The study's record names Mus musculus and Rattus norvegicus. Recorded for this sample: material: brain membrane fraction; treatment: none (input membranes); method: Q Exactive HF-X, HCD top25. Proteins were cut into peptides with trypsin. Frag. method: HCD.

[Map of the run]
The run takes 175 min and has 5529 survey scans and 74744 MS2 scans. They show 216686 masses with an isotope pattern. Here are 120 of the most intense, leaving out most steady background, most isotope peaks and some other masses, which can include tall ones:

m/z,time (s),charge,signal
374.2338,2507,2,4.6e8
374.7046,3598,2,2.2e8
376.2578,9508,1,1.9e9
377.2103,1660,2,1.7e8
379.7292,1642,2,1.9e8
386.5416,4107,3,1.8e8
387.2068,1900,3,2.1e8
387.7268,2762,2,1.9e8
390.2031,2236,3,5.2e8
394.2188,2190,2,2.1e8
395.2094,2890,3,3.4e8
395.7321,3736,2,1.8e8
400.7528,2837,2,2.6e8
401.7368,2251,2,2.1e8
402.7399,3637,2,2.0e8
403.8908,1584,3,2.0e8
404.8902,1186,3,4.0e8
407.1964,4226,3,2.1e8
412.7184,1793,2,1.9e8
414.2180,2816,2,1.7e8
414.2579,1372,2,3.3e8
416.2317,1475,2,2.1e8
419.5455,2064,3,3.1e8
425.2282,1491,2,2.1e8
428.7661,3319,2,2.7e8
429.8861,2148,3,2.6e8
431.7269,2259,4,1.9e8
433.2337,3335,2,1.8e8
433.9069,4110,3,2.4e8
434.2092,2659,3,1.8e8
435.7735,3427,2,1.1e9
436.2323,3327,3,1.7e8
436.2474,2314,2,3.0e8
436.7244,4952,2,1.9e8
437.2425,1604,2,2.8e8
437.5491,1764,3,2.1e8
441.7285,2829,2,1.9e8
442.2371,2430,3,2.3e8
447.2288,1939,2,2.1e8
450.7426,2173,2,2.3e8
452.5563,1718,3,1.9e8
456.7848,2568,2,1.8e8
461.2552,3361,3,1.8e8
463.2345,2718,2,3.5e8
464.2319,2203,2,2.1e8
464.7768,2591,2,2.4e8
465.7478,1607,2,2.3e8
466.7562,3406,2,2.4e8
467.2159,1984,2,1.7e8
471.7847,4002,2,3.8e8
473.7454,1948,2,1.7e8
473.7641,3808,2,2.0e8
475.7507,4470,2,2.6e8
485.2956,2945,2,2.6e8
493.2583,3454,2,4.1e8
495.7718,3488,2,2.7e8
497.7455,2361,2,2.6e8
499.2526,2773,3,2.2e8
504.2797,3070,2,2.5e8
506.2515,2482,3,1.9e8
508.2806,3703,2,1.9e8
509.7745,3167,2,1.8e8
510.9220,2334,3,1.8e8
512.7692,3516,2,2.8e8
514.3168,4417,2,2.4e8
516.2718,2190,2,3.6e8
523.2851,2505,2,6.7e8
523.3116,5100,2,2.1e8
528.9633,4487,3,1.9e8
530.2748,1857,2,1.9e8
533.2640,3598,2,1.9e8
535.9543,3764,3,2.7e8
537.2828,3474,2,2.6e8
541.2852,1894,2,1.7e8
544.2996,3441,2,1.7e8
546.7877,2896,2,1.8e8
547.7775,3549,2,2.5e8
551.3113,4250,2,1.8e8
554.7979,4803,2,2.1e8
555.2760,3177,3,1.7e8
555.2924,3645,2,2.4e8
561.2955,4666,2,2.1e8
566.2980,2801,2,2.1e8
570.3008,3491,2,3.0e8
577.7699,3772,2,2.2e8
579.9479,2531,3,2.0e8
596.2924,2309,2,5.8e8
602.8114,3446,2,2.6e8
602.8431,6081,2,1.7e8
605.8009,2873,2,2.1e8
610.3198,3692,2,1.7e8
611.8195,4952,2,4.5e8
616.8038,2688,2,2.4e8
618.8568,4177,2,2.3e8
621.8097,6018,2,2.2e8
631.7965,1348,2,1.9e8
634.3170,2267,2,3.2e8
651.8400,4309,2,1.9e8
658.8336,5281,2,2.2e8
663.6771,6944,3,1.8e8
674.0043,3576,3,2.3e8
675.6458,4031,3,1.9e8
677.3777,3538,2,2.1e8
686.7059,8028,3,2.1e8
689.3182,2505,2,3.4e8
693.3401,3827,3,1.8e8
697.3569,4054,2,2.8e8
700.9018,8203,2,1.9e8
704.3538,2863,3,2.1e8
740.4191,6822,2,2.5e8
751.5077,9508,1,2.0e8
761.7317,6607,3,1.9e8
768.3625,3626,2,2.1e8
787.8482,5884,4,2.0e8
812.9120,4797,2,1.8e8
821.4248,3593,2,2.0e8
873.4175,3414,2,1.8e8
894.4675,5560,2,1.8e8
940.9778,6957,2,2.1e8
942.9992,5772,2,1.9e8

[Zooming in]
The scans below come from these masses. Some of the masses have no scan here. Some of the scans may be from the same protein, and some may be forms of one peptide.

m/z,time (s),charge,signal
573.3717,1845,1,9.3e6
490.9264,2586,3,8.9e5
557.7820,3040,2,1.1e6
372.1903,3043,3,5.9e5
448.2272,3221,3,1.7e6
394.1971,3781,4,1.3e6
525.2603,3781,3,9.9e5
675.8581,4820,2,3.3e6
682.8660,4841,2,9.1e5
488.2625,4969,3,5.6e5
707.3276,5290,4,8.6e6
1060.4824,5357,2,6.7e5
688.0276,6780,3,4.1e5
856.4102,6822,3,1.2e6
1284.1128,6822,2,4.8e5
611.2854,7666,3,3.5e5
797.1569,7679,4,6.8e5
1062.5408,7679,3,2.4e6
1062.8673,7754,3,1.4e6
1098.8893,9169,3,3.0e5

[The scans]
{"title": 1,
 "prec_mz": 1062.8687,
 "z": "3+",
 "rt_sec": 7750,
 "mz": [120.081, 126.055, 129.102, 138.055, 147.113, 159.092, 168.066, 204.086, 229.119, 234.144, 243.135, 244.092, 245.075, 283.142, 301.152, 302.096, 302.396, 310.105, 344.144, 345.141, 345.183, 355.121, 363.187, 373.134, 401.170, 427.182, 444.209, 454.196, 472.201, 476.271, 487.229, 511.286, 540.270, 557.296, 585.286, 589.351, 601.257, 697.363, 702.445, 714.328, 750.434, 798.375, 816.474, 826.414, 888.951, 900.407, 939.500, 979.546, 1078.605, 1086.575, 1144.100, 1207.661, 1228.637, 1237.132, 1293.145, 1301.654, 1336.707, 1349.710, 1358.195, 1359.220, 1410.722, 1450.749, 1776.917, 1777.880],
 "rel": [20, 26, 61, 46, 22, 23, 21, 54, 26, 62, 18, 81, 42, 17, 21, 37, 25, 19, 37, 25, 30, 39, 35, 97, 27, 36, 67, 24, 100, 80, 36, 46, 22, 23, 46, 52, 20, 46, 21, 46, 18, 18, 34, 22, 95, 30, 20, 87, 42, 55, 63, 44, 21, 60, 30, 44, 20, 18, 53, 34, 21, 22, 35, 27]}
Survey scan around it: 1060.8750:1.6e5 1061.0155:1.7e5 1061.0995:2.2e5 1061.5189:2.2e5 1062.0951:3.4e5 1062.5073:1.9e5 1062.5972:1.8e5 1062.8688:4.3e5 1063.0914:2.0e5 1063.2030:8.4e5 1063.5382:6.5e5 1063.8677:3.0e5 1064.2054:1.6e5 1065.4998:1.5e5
First choice: AGDEVLEWN(+0.98)GKPLPGATNEEVYNIILESK (very high)
Peak assignments:
- 472.201: b(5)
- 373.134: b(4)
- 888.951: y(16)^2+
- 979.546: y(8)
- 244.092: b(3)
- 476.271: y(4)
- 444.209: a(5)
- 1144.100: y(21)^2+
- 234.144: y(2)
- 129.102: y(1)-H2O
- 1237.132: y(22)^2+
- 1086.575: y(20)^2+
- 1358.195: y(24)^2+
- 589.351: y(5)
- 714.328: b(7)
- 585.286: b(6)
- 1301.654: y(23)^2+
- 1207.661: y(10)
- 245.075: int(DE)
- 1078.605: y(9)
- 355.121: b(4)-H2O
- 344.144: int(DEV)
- 302.096: int(GDE)
- 487.229: int(WN(+0.98)GK)
- 1776.917: y(16)
- 363.187: y(3)
- 816.474: y(7)
- 1293.145: y(23)-NH3^2+
- 900.407: b(8)
- 401.170: int(GDEV)
- 229.119: int(EV)
- 345.141: a(4)
- 454.196: b(5)-H2O
- 159.092: immonium W
- 557.296: a(6)
- 147.113: y(1)
- 1450.749: y(12)
- 702.445: y(6)
- 301.152: int(N(+0.98)GK)
- 1228.637: y(22)-NH3^2+
- 1336.707: y(11)
- 243.135: int(LE)

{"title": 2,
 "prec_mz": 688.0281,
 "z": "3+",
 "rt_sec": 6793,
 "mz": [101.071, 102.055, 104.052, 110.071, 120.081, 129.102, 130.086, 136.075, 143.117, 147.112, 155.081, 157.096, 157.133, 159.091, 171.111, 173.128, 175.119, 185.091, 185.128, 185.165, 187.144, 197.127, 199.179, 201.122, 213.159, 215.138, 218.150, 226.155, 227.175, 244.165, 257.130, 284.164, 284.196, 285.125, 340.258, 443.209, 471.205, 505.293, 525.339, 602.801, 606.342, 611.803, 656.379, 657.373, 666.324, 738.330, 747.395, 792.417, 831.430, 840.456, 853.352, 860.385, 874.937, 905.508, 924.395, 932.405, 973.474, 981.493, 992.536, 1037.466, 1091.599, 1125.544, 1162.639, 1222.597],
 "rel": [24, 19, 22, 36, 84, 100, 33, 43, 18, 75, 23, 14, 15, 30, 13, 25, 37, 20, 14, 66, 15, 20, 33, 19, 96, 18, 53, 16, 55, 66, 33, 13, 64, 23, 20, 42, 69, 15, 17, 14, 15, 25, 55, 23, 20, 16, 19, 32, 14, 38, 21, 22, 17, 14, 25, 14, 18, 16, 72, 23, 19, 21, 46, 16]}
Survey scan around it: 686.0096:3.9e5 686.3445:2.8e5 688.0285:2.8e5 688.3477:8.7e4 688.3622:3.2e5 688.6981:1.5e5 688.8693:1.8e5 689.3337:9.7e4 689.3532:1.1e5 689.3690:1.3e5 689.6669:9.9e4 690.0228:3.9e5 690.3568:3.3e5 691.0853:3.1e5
First choice: KLSPVMPSPGSSFDQFLPK (high)
Peak assignments:
- 129.102: y(1)-H2O
- 120.081: immonium F
- 147.112: y(1)
- 244.165: y(2)
- 656.379: b(6)
- 840.456: b(8)
- 130.086: y(1)-NH3
- 611.803: y(11)^2+
- 101.071: immonium Q
- 657.373: b(6) isotope
- 104.052: immonium M
- 1125.544: y(10)
- 747.395: y(6)
- 525.339: b(5)
- 226.155: y(2)-H2O
- 981.493: y(8)
- 1222.597: y(11)
- 602.801: y(11)-H2O^2+
Probably co-isolated: VLAVSLWTGSITK (2+), giving b(2) 213.159, b(3) 284.196, y(5) 505.293, y(6) 606.342, y(7) 792.417, y(8) 905.508, y(9) 992.536, y(10) 1091.599, y(11) 1162.639

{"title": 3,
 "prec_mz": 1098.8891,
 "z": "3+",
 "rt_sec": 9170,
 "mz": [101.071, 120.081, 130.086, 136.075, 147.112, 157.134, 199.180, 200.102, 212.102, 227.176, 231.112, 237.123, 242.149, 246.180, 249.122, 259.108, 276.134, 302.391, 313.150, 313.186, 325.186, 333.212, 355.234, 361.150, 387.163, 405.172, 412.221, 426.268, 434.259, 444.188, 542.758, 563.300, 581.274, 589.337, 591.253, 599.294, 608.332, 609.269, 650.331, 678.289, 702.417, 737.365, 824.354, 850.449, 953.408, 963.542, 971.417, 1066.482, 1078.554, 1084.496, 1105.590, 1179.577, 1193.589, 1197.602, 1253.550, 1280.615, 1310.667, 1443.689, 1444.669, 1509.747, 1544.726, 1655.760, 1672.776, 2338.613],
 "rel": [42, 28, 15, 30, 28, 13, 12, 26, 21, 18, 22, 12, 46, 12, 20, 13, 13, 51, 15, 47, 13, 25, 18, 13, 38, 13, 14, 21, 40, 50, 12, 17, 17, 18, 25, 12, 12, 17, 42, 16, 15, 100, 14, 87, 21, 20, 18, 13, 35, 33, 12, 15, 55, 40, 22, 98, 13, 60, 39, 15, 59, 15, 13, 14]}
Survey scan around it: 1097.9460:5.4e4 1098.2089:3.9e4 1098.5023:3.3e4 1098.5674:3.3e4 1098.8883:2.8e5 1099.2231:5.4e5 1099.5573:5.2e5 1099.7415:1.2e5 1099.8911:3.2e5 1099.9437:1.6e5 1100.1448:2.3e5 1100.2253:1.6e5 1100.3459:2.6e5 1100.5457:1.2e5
First choice: EFQGFSQFLLLQALQTYSDDILSSETSVK (very high)
Peak assignments:
- 737.365: y(7)
- 1280.615: y(12)
- 850.449: y(8)
- 1443.689: y(13)
- 1544.726: y(14)
- 1193.589: y(11)
- 444.188: b(4)-H2O
- 313.186: int(LQA)
- 242.149: int(LQ)
- 650.331: y(6)
- 101.071: immonium Q
- 434.259: y(4)
- 1197.602: b(10)
- 1444.669: y(13) isotope
- 387.163: b(3)-H2O
- 1078.554: y(10)
- 1084.496: b(9)
- 136.075: immonium Y
- 147.112: y(1)
- 120.081: immonium F
- 200.102: int(QA)
- 591.253: b(5)-H2O
- 333.212: y(3)
- 426.268: int(LLQA)
- 953.408: b(8)-H2O
- 249.122: a(2)
- 963.542: y(9)
- 971.417: b(8)
- 355.234: int(LLQ)
- 227.176: int(LL)
- 563.300: y(5)
- 609.269: b(5)
- 581.274: a(5)
- 678.289: b(6)-H2O
- 1509.747: b(13)
- 1179.577: b(10)-H2O
- 1655.760: y(15)-NH3
- 130.086: y(1)-NH3
- 824.354: b(7)
- 1066.482: b(9)-H2O
- 1672.776: y(15)
- 276.134: int(FQ)
- 259.108: b(2)-H2O
- 405.172: b(3)
- 1310.667: b(11)
- 199.180: int(LL-CO)
- 246.180: y(2)

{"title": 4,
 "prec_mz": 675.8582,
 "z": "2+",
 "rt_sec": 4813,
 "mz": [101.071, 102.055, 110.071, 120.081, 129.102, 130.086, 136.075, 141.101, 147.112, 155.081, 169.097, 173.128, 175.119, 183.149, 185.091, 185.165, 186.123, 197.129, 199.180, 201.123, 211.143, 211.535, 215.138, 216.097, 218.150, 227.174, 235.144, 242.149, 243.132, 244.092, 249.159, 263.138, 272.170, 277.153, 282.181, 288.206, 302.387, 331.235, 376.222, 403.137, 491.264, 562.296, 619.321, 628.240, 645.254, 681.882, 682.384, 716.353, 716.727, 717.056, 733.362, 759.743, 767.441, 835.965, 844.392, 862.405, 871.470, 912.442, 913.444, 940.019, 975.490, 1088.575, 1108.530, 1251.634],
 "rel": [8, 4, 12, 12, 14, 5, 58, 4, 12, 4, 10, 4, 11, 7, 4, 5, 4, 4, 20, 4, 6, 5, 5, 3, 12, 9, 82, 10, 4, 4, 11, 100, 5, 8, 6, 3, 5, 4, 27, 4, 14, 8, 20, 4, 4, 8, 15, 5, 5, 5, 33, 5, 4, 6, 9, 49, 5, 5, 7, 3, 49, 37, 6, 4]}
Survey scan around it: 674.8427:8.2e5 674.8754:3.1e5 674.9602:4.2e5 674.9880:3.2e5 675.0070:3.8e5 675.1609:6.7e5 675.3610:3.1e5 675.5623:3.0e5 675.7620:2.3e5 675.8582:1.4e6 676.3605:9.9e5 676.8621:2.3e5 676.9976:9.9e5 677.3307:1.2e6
First choice: VYLLENGAC(+57.02)IAK (very high)
Peak assignments:
- 263.138: b(2)
- 235.144: a(2)
- 136.075: immonium Y
- 862.405: y(8)
- 975.490: y(9)
- 1088.575: y(10)
- 733.362: y(7)
- 376.222: b(3)
- 619.321: y(6)
- 199.180: int(LL-CO)
- 129.102: y(1)-H2O
- 491.264: y(4)
- 218.150: y(2)
- 147.112: y(1)
- 249.159: int(YL-CO)
- 227.174: int(LL)
- 844.392: y(8)-H2O
- 277.153: int(YL)
- 562.296: y(5)
- 215.138: int(LE-CO)
- 130.086: y(1)-NH3
- 1251.634: y(11)
- 201.123: y(2)-NH3
- 102.055: immonium E
- 244.092: int(EN)
- 331.235: y(3)
- 243.132: int(LE)
- 403.137: int(NGAC(+57.02))
- 216.097: int(EN-CO)

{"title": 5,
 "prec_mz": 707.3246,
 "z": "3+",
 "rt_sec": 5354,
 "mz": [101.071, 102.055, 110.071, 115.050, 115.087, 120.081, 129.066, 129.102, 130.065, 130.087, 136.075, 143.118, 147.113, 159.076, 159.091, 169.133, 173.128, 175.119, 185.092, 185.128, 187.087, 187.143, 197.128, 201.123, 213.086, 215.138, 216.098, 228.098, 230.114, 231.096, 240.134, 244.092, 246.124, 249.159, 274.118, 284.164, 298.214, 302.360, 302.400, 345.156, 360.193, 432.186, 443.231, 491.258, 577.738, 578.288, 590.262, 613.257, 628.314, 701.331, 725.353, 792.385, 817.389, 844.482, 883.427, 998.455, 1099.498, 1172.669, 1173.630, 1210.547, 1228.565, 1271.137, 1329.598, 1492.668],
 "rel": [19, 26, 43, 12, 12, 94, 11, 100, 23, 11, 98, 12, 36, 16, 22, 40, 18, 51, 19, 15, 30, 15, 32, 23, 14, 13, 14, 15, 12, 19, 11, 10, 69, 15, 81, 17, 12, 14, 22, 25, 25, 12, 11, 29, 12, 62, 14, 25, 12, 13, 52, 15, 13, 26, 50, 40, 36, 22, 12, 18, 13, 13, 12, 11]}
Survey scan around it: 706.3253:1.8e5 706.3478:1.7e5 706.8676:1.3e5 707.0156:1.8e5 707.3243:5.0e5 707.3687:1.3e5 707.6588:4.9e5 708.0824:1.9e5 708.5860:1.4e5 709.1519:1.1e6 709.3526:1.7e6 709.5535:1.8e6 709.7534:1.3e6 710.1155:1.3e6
First choice: SWASPVYTETDGTFSSTQR (very high)
Peak assignments:
- 136.075: immonium Y
- 120.081: immonium F
- 274.118: b(2)
- 578.288: y(5)
- 725.353: y(6)
- 175.119: y(1)
- 883.427: y(8)
- 169.133: int(PV-CO)
- 998.455: y(9)
- 1099.498: y(10)
- 197.128: int(PV)
- 491.258: y(4)
- 102.055: immonium E
- 360.193: int(PVY)
- 345.156: b(3)
- 159.091: immonium W
- 231.096: int(TE)
- 101.071: immonium Q
- 185.092: int(SP)
- 1210.547: y(11)-H2O
- 284.164: int(SPV)
- 159.076: int(AS)
- 213.086: int(TE-H2O)
- 1228.565: y(11)
- 701.331: prec-H2O^3+
- 230.114: int(TQ)
- 432.186: b(4)
- 628.314: b(6)
- 1329.598: y(12)
- 1492.668: y(13)

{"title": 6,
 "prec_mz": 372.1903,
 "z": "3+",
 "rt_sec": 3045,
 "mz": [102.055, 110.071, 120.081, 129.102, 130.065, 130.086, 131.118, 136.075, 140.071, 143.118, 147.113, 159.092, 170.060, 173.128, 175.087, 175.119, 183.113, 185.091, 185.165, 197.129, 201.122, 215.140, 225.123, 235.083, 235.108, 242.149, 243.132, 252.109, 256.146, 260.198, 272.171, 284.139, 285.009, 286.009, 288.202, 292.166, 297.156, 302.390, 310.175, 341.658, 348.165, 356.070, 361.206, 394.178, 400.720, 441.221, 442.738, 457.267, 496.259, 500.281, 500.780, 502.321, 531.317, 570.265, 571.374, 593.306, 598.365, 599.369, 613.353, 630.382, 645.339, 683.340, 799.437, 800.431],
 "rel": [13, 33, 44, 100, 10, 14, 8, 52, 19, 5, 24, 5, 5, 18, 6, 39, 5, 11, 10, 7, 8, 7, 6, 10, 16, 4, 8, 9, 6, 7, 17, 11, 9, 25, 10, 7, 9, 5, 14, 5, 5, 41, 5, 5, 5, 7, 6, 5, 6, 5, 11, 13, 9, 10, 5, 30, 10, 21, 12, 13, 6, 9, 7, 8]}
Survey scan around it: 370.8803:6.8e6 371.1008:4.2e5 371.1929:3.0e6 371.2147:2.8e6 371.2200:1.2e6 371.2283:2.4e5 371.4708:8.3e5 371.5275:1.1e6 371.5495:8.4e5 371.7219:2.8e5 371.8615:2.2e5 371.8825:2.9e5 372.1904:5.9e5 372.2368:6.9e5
First choice: ETYKPWYK (very high)
Peak assignments:
- 129.102: y(1)-H2O
- 136.075: immonium Y
- 593.306: y(4)
- 147.113: y(1)
- 130.086: y(1)-NH3
- 310.175: y(2)
- 102.055: a(1)
- 297.156: y(4)^2+
- 292.166: y(2)-H2O
- 442.738: y(6)^2+
- 496.259: y(3)
- 159.092: immonium W
- 361.206: y(5)^2+

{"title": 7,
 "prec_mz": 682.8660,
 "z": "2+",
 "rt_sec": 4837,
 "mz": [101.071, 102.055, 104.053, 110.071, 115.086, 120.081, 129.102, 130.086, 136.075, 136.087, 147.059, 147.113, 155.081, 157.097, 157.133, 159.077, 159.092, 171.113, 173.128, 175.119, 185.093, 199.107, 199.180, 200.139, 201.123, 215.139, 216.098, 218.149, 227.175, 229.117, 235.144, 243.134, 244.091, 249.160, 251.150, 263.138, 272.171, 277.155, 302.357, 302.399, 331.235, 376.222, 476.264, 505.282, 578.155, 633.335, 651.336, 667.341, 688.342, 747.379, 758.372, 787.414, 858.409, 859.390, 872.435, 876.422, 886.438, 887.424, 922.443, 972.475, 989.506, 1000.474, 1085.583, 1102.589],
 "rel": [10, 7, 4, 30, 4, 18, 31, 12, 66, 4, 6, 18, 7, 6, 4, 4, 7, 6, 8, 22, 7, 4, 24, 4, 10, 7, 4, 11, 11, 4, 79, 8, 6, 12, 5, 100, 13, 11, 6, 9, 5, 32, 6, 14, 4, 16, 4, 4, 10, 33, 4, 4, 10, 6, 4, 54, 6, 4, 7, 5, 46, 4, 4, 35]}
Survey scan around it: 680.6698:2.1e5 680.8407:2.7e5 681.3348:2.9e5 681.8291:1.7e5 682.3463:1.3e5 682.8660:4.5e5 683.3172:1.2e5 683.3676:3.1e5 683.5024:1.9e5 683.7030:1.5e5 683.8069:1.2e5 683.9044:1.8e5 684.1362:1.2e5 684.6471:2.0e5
Against scan 4, this peptide measures about 14.02 Da heavier. The peaks in common include that scan's b(2), b(3), y(1), y(2) and y(3). Moved by the same mass: that scan's y(4) to 505.282, y(6) to 633.335, y(7) to 747.379, y(8) to 876.422, y(9) to 989.506.
First choice: VYLLENGAC(+71.04)IAK (moderate)
Peak assignments:
- 263.138: b(2)
- 235.144: a(2)
- 136.075: immonium Y
- 876.422: y(8)
- 989.506: y(9)
- 1102.589: y(10)
- 747.379: y(7)
- 376.222: b(3)
- 129.102: y(1)-H2O
- 199.180: int(LL-CO)
- 147.113: y(1)
- 633.335: y(6)
- 505.282: y(4)
- 130.086: y(1)-NH3
- 249.160: int(YL-CO)
- 218.149: y(2)
- 277.155: int(YL)
- 227.175: int(LL)
- 201.123: y(2)-NH3
- 858.409: y(8)-H2O
- 243.134: int(LE)
- 215.139: int(LE-CO)
- 102.055: immonium E
- 859.390: y(8)-NH3
- 244.091: int(EN)
- 331.235: y(3)
- 972.475: y(9)-NH3
- 216.098: int(EN-CO)
- 200.139: y(2)-H2O

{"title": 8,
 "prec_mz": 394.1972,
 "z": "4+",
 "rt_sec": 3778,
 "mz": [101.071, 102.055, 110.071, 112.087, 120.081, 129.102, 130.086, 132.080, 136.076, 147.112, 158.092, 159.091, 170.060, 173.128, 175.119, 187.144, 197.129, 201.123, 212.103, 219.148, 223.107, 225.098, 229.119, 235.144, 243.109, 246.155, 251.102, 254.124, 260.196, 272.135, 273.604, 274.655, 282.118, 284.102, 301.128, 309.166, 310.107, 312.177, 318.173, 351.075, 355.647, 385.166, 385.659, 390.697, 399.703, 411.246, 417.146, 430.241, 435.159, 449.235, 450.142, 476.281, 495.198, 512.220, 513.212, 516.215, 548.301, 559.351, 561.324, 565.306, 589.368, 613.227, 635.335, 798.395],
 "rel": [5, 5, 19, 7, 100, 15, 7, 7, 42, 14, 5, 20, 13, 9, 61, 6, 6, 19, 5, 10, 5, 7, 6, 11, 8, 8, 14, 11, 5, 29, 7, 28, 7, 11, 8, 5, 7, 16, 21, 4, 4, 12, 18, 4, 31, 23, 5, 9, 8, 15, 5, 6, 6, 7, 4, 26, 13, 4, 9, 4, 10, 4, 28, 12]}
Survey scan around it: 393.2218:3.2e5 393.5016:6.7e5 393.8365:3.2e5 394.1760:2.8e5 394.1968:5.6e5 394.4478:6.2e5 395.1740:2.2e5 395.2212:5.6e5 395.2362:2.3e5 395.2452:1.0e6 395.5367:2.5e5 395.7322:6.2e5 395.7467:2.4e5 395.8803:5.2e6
First choice: WNQTFVYSHVHR (very high)
Peak assignments:
- 120.081: immonium F
- 175.119: y(1)
- 136.076: immonium Y
- 399.703: y(6)^2+
- 274.655: y(4)^2+
- 635.335: y(5)
- 411.246: y(3)
- 318.173: y(5)^2+
- 159.091: immonium W
- 110.071: immonium H
- 312.177: y(2)
- 449.235: y(7)^2+
- 251.102: int(YS)
- 548.301: y(4)
- 798.395: y(6)
- 284.102: b(2)-NH3
- 301.128: b(2)
- 243.109: int(NQ)
- 112.087: immonium R-NH3
- 225.098: int(SH)
- 512.220: b(4)-H2O
- 223.107: int(YS-CO)
- 158.092: y(1)-NH3
- 101.071: immonium Q
- 309.166: y(5)-H2O^2+
- 513.212: b(4)-NH3
- 390.697: y(6)-H2O^2+

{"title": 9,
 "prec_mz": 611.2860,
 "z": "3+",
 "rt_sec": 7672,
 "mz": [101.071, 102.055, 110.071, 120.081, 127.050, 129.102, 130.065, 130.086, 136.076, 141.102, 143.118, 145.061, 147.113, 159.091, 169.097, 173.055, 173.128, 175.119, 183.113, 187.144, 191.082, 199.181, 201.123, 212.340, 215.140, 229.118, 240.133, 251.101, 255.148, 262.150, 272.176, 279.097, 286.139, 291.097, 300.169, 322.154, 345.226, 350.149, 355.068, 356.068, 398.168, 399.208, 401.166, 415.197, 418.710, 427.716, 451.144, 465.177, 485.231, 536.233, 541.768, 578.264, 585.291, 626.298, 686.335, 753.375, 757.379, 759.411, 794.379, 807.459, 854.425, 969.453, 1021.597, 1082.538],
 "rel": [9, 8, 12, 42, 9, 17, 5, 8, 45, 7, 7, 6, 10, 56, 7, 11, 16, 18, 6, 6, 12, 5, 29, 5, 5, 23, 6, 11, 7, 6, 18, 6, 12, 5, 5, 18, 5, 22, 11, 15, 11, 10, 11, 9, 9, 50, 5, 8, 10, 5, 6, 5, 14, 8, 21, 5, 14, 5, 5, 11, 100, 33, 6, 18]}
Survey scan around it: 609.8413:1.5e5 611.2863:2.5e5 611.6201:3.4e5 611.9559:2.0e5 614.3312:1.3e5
First choice: GDLDYWLDPATWHSR (very high)
Peak assignments:
- 854.425: y(7)
- 159.091: immonium W
- 427.716: y(7)^2+
- 136.076: immonium Y
- 969.453: y(8)
- 201.123: int(DL-CO)
- 229.118: int(DL)
- 350.149: int(YW)
- 686.335: y(5)
- 1082.538: y(9)
- 272.176: int(WL-CO)
- 322.154: int(YW-CO)
- 175.119: y(1)
- 585.291: y(4)
- 757.379: y(6)
- 286.139: b(3)
- 110.071: immonium H
- 401.166: b(4)
- 173.055: b(2)
- 251.101: int(DY-CO)
- 399.208: y(3)
- 485.231: y(8)^2+
- 415.197: int(WLD)
- 418.710: y(7)-H2O^2+
- 626.298: y(10)-NH3^2+
- 465.177: int(DYW)
- 141.102: int(PA-CO)
- 169.097: int(PA)
- 262.150: y(2)
- 279.097: int(DY)
- 541.768: y(9)^2+
- 145.061: a(2)
- 300.169: int(WL)
- 578.264: int(LDYW)

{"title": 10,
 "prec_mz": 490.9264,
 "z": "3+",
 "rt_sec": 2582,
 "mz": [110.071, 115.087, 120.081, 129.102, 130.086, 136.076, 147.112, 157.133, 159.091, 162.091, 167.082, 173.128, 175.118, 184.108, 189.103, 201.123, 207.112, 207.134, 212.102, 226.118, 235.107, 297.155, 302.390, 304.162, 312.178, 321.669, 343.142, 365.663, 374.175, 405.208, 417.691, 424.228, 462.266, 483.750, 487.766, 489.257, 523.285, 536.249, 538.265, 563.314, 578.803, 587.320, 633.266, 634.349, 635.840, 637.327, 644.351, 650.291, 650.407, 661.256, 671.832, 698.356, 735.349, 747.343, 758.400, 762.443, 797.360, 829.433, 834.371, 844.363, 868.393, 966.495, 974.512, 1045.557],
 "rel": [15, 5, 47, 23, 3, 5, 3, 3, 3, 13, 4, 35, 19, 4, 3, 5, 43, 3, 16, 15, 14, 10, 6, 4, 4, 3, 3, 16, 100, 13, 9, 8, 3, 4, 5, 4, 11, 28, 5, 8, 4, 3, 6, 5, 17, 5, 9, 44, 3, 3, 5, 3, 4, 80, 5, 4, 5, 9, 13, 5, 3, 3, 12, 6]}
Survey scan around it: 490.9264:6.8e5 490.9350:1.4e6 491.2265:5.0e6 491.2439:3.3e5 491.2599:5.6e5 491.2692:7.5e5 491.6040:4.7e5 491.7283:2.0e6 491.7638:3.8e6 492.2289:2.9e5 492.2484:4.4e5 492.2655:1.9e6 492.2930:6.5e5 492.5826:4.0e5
First choice: KTGAFHANPC(+57.02)VLR (very high)
Peak assignments:
- 120.081: immonium F
- 175.118: y(1)
- 110.071: immonium H
- 405.208: b(8)-H2O^2+
- 644.351: y(5)
- 829.433: y(7)
- 671.832: y(12)^2+
- 758.400: y(6)
- 483.750: y(8)^2+
- 966.495: y(8)
- 321.669: b(6)^2+
Probably co-isolated: TVPQAPDKATSSLR (3+), giving b(2) 201.123, y(4) 462.266, y(5) 563.314, y(6) 634.349, y(7) 762.443, y(9) 974.512, y(10) 1045.557

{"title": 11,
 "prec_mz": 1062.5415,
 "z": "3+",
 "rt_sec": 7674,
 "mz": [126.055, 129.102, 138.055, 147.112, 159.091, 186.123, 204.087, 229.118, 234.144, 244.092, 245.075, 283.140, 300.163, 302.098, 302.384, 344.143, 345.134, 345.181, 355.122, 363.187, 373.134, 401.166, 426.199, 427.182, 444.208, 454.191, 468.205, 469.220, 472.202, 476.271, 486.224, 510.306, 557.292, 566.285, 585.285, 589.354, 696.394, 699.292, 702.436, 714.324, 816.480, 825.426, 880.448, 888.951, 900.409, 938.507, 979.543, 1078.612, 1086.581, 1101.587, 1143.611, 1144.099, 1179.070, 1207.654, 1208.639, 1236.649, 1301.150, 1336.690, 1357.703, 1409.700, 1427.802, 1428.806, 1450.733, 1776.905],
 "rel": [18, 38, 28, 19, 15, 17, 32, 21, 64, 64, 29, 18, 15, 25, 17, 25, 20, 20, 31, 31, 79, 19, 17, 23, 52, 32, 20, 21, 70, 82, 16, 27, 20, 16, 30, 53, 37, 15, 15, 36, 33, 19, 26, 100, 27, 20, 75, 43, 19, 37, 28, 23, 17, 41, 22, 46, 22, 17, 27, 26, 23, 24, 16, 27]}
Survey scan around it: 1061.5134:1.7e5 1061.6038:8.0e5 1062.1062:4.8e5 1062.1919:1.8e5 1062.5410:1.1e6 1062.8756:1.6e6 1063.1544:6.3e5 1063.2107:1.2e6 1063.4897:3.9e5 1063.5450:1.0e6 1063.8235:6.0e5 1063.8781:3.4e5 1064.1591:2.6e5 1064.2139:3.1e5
Compared with scan 1, this peptide measures about 0.98 Da lighter. Recurring here: that scan's y(8), y(9), y(10), y(11), y(12), y(16), y(16)^2+ and y(20)^2+. Shifted by that mass, divided by the ion's charge: that scan's y(21)^2+ to 1143.611, y(22)^2+ to 1236.649, y(23)^2+ to 1301.150, y(24)^2+ to 1357.703.
First choice: AGDEVLEWNGKPLPGATNEEVYNIILESK (very high)
Peak assignments:
- 888.951: y(16)^2+
- 476.271: y(4)
- 373.134: b(4)
- 979.543: y(8)
- 472.202: b(5)
- 244.092: b(3)
- 234.144: y(2)
- 589.354: y(5)
- 444.208: a(5)
- 1236.649: y(22)^2+
- 1078.612: y(9)
- 1207.654: y(10)
- 129.102: y(1)-H2O
- 714.324: b(7)
- 816.480: y(7)
- 454.191: b(5)-H2O
- 355.122: b(4)-H2O
- 363.187: y(3)
- 585.285: b(6)
- 245.075: int(DE)
- 1143.611: y(21)^2+
- 1357.703: y(24)^2+
- 900.409: b(8)
- 1776.905: y(16)
- 880.448: y(16)-NH3^2+
- 1409.700: b(13)
- 344.143: int(DEV)
- 302.098: int(GDE)
- 1144.099: y(21)^2+ isotope
- 1301.150: y(23)^2+
- 1208.639: y(10) isotope
- 229.118: int(EV)
- 557.292: a(6)
- 345.181: y(3)-H2O
- 345.134: a(4)
- 401.166: int(GDEV)
- 147.112: y(1)
- 1086.581: y(20)^2+
- 186.123: int(GK)
- 1336.690: y(11)
- 1450.733: y(12)
- 159.091: immonium W
- 702.436: y(6)
- 300.163: int(NGK)

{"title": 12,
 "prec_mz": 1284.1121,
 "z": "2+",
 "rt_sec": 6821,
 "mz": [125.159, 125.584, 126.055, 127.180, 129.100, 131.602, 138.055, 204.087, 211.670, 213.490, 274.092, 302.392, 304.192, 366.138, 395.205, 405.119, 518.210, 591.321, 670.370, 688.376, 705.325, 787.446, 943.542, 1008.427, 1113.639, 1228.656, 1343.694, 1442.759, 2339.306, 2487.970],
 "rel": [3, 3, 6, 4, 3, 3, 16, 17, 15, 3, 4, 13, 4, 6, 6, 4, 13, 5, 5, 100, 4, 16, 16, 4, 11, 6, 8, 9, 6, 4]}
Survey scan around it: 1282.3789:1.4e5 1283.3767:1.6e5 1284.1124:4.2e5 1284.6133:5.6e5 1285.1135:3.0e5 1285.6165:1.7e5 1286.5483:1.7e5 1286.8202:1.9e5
First choice: ISDSDISDYEVDDGIGVVPPVGYR (high)
Peak assignments:
- 688.376: y(6)
- 943.542: y(9)
- 787.446: y(7)
- 518.210: b(5)
- 1113.639: y(11)
- 1442.759: y(14)
- 1343.694: y(13)
- 1228.656: y(12)
- 395.205: y(3)
- 591.321: y(5)
- 405.119: int(SDSD)

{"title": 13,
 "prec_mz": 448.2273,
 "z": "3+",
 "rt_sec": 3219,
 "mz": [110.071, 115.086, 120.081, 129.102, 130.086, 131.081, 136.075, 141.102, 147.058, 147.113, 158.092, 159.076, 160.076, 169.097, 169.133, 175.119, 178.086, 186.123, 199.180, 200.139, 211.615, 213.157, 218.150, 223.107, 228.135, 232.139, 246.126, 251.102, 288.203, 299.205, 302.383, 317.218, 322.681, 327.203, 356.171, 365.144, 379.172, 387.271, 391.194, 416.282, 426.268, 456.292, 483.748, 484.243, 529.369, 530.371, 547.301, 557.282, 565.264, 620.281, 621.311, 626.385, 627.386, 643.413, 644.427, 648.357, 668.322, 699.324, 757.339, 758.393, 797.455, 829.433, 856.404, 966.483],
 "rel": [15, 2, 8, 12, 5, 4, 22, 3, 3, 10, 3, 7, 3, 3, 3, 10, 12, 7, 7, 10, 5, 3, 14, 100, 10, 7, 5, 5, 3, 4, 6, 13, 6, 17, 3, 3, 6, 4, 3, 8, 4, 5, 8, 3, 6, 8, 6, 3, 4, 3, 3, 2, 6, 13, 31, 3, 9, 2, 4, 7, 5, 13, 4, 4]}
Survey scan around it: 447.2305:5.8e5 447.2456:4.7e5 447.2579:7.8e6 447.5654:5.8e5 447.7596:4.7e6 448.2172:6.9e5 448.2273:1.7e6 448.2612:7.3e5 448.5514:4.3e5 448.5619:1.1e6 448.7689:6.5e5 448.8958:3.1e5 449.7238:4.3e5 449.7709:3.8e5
Relative to scan 10, the neutral mass is about 128.10 Da lighter. Shared peaks include that scan's y(1), y(6), y(7), y(8) and y(8)^2+.
First choice: TGAFHANPC(+57.02)VLR (very high)
Peak assignments:
- 110.071: immonium H
- 829.433: y(7)
- 175.119: y(1)
- 483.748: y(8)^2+
- 120.081: immonium F
- 159.076: b(2)
- 758.393: y(6)
- 547.301: y(4)
- 322.681: y(5)^2+
- 966.483: y(8)
- 387.271: y(3)
- 131.081: a(2)
- 158.092: y(1)-NH3
- 484.243: y(8)^2+ isotope
- 621.311: y(11)^2+
- 288.203: y(2)
- 557.282: y(9)^2+
- 699.324: b(7)

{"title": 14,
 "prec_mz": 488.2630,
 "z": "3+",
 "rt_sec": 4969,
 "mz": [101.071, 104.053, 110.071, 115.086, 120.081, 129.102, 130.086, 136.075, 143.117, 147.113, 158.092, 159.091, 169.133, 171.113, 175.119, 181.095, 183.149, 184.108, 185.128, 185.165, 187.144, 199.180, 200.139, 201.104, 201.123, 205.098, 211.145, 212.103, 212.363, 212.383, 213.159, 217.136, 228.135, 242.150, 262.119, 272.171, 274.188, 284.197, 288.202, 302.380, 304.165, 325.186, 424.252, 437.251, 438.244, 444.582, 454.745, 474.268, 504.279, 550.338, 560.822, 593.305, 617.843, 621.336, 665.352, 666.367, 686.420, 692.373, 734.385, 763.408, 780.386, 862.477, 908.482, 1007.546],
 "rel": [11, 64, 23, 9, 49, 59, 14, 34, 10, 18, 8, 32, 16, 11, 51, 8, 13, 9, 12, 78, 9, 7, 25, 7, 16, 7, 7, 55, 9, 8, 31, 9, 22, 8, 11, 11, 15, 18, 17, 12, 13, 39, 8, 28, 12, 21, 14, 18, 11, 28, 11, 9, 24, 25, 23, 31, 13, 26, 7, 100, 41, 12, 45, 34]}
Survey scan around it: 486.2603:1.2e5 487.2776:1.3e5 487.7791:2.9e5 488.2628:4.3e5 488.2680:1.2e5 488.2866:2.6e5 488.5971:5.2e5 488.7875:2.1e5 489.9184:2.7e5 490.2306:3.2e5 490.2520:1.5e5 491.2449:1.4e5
First choice: MPNIVKDDLYVR (very high)
Peak assignments:
- 104.053: immonium M
- 175.119: y(1)
- 908.482: y(7)
- 780.386: y(6)
- 325.186: int(PNI)
- 136.075: immonium Y
- 1007.546: y(8)
- 666.367: y(11)^2+
- 437.251: y(3)
- 550.338: y(4)
- 617.843: y(10)^2+
- 444.582: y(11)^3+
- 274.188: y(2)
- 454.745: y(7)^2+
- 504.279: y(8)^2+
- 560.822: y(9)^2+
- 424.252: int(PNIV)
- 158.092: y(1)-NH3
- 201.104: a(2)
Probably co-isolated: LVAAFGELR (2+), giving b(2) 213.159, b(3) 284.197, y(2) 288.202, y(4) 474.268, y(5) 621.336, y(6) 692.373, y(7) 763.408, y(8) 862.477

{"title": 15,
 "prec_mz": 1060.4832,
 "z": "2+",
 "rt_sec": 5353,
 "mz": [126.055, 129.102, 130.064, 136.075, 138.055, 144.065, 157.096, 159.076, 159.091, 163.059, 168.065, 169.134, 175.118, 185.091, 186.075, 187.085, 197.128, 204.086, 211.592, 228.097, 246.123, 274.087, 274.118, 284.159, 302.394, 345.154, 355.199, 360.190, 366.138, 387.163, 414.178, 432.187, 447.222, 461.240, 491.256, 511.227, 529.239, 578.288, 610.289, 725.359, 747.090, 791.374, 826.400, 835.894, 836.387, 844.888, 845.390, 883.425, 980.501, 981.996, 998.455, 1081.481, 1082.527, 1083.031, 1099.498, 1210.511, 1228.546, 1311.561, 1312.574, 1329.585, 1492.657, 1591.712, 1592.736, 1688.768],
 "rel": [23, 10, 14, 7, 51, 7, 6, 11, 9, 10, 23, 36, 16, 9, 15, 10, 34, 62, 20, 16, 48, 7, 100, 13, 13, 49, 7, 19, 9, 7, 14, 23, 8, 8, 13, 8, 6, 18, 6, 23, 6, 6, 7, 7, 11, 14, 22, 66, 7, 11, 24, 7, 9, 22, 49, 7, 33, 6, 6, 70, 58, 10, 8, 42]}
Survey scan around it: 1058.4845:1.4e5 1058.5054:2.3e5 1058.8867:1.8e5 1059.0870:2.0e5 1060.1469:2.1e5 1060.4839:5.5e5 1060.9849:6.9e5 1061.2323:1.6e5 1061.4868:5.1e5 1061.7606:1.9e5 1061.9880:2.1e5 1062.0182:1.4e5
Same neutral mass as scan 5, at another charge and at about the same time. Shared peaks include that scan's y(5), y(6), y(8), y(9), y(10), y(11), y(12) and y(13).
First choice: SWASPVYTETDGTFSSTQR (very high)
Peak assignments:
- 274.118: b(2)
- 1329.585: y(12)
- 883.425: y(8)
- 1492.657: y(13)
- 1099.498: y(10)
- 345.154: b(3)
- 246.123: a(2)
- 1688.768: y(15)
- 169.134: int(PV-CO)
- 197.128: int(PV)
- 1228.546: y(11)
- 998.455: y(9)
- 725.359: y(6)
- 432.187: b(4)
- 845.390: y(15)^2+ isotope
- 360.190: int(PVY)
- 578.288: y(5)
- 175.118: y(1)
- 844.888: y(15)^2+
- 414.178: b(4)-H2O
- 284.159: int(SPV)
- 491.256: y(4)
- 159.076: int(AS)
- 1591.712: y(14)
- 185.091: int(SP)
- 159.091: immonium W
- 447.222: int(SPVY)
- 511.227: b(5)-H2O
- 1592.736: y(14) isotope
- 461.240: int(PVYT)
- 826.400: y(7)
- 136.075: immonium Y
- 1081.481: y(10)-H2O
- 355.199: int(ASPV)
- 1312.574: y(12)-NH3
- 529.239: b(5)
- 791.374: b(7)
- 157.096: int(SP-CO)

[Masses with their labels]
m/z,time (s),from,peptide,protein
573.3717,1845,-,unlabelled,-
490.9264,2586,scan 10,KTGAFHANPC(+57.02)VLR,Lmo7
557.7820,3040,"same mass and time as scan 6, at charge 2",ETYKPWYK,Lmo7
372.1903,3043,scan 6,ETYKPWYK,Lmo7
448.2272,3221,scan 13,TGAFHANPC(+57.02)VLR,Lmo7
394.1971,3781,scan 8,WNQTFVYSHVHR,Rims1
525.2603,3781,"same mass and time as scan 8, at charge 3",WNQTFVYSHVHR,Rims1
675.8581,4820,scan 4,VYLLENGAC(+57.02)IAK,Rims1
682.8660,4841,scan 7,VYLLENGAC(+71.04)IAK (uncertain),"Rims1, if the peptide is right"
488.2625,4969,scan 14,MPNIVKDDLYVR,Lmo7
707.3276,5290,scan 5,SWASPVYTETDGTFSSTQR,Lmo7
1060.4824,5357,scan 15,SWASPVYTETDGTFSSTQR,Lmo7
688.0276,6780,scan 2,KLSPVMPSPGSSFDQFLPK,Lmo7
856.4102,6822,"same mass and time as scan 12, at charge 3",ISDSDISDYEVDDGIGVVPPVGYR,Rims1
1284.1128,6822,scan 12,ISDSDISDYEVDDGIGVVPPVGYR,Rims1
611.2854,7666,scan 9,GDLDYWLDPATWHSR,Rims1
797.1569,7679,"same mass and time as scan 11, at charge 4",AGDEVLEWNGKPLPGATNEEVYNIILESK,Rims1
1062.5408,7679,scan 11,AGDEVLEWNGKPLPGATNEEVYNIILESK,Rims1
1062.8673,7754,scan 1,AGDEVLEWN(+0.98)GKPLPGATNEEVYNIILESK,Rims1
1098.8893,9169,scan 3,EFQGFSQFLLLQALQTYSDDILSSETSVK,Lmo7

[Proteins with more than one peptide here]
- Scans 1, 4, 8, 9, 11 and 12: 5 peptides of Regulating synaptic membrane exocytosis protein 1 (Rims1, Q99NE5). These scans cover residues 396-410, 487-515, 644-655, 739-762 and 1350-1361 of its 1463 residues. Scan 7 may belong here too.
- Scans 2, 3, 5, 6, 10, 13, 14 and 15: 7 peptides of LIM domain only 7 (Lmo7, E9PYF4). These scans cover residues 290-308, 341-371, 386-422 and 467-479 of its 1699 residues.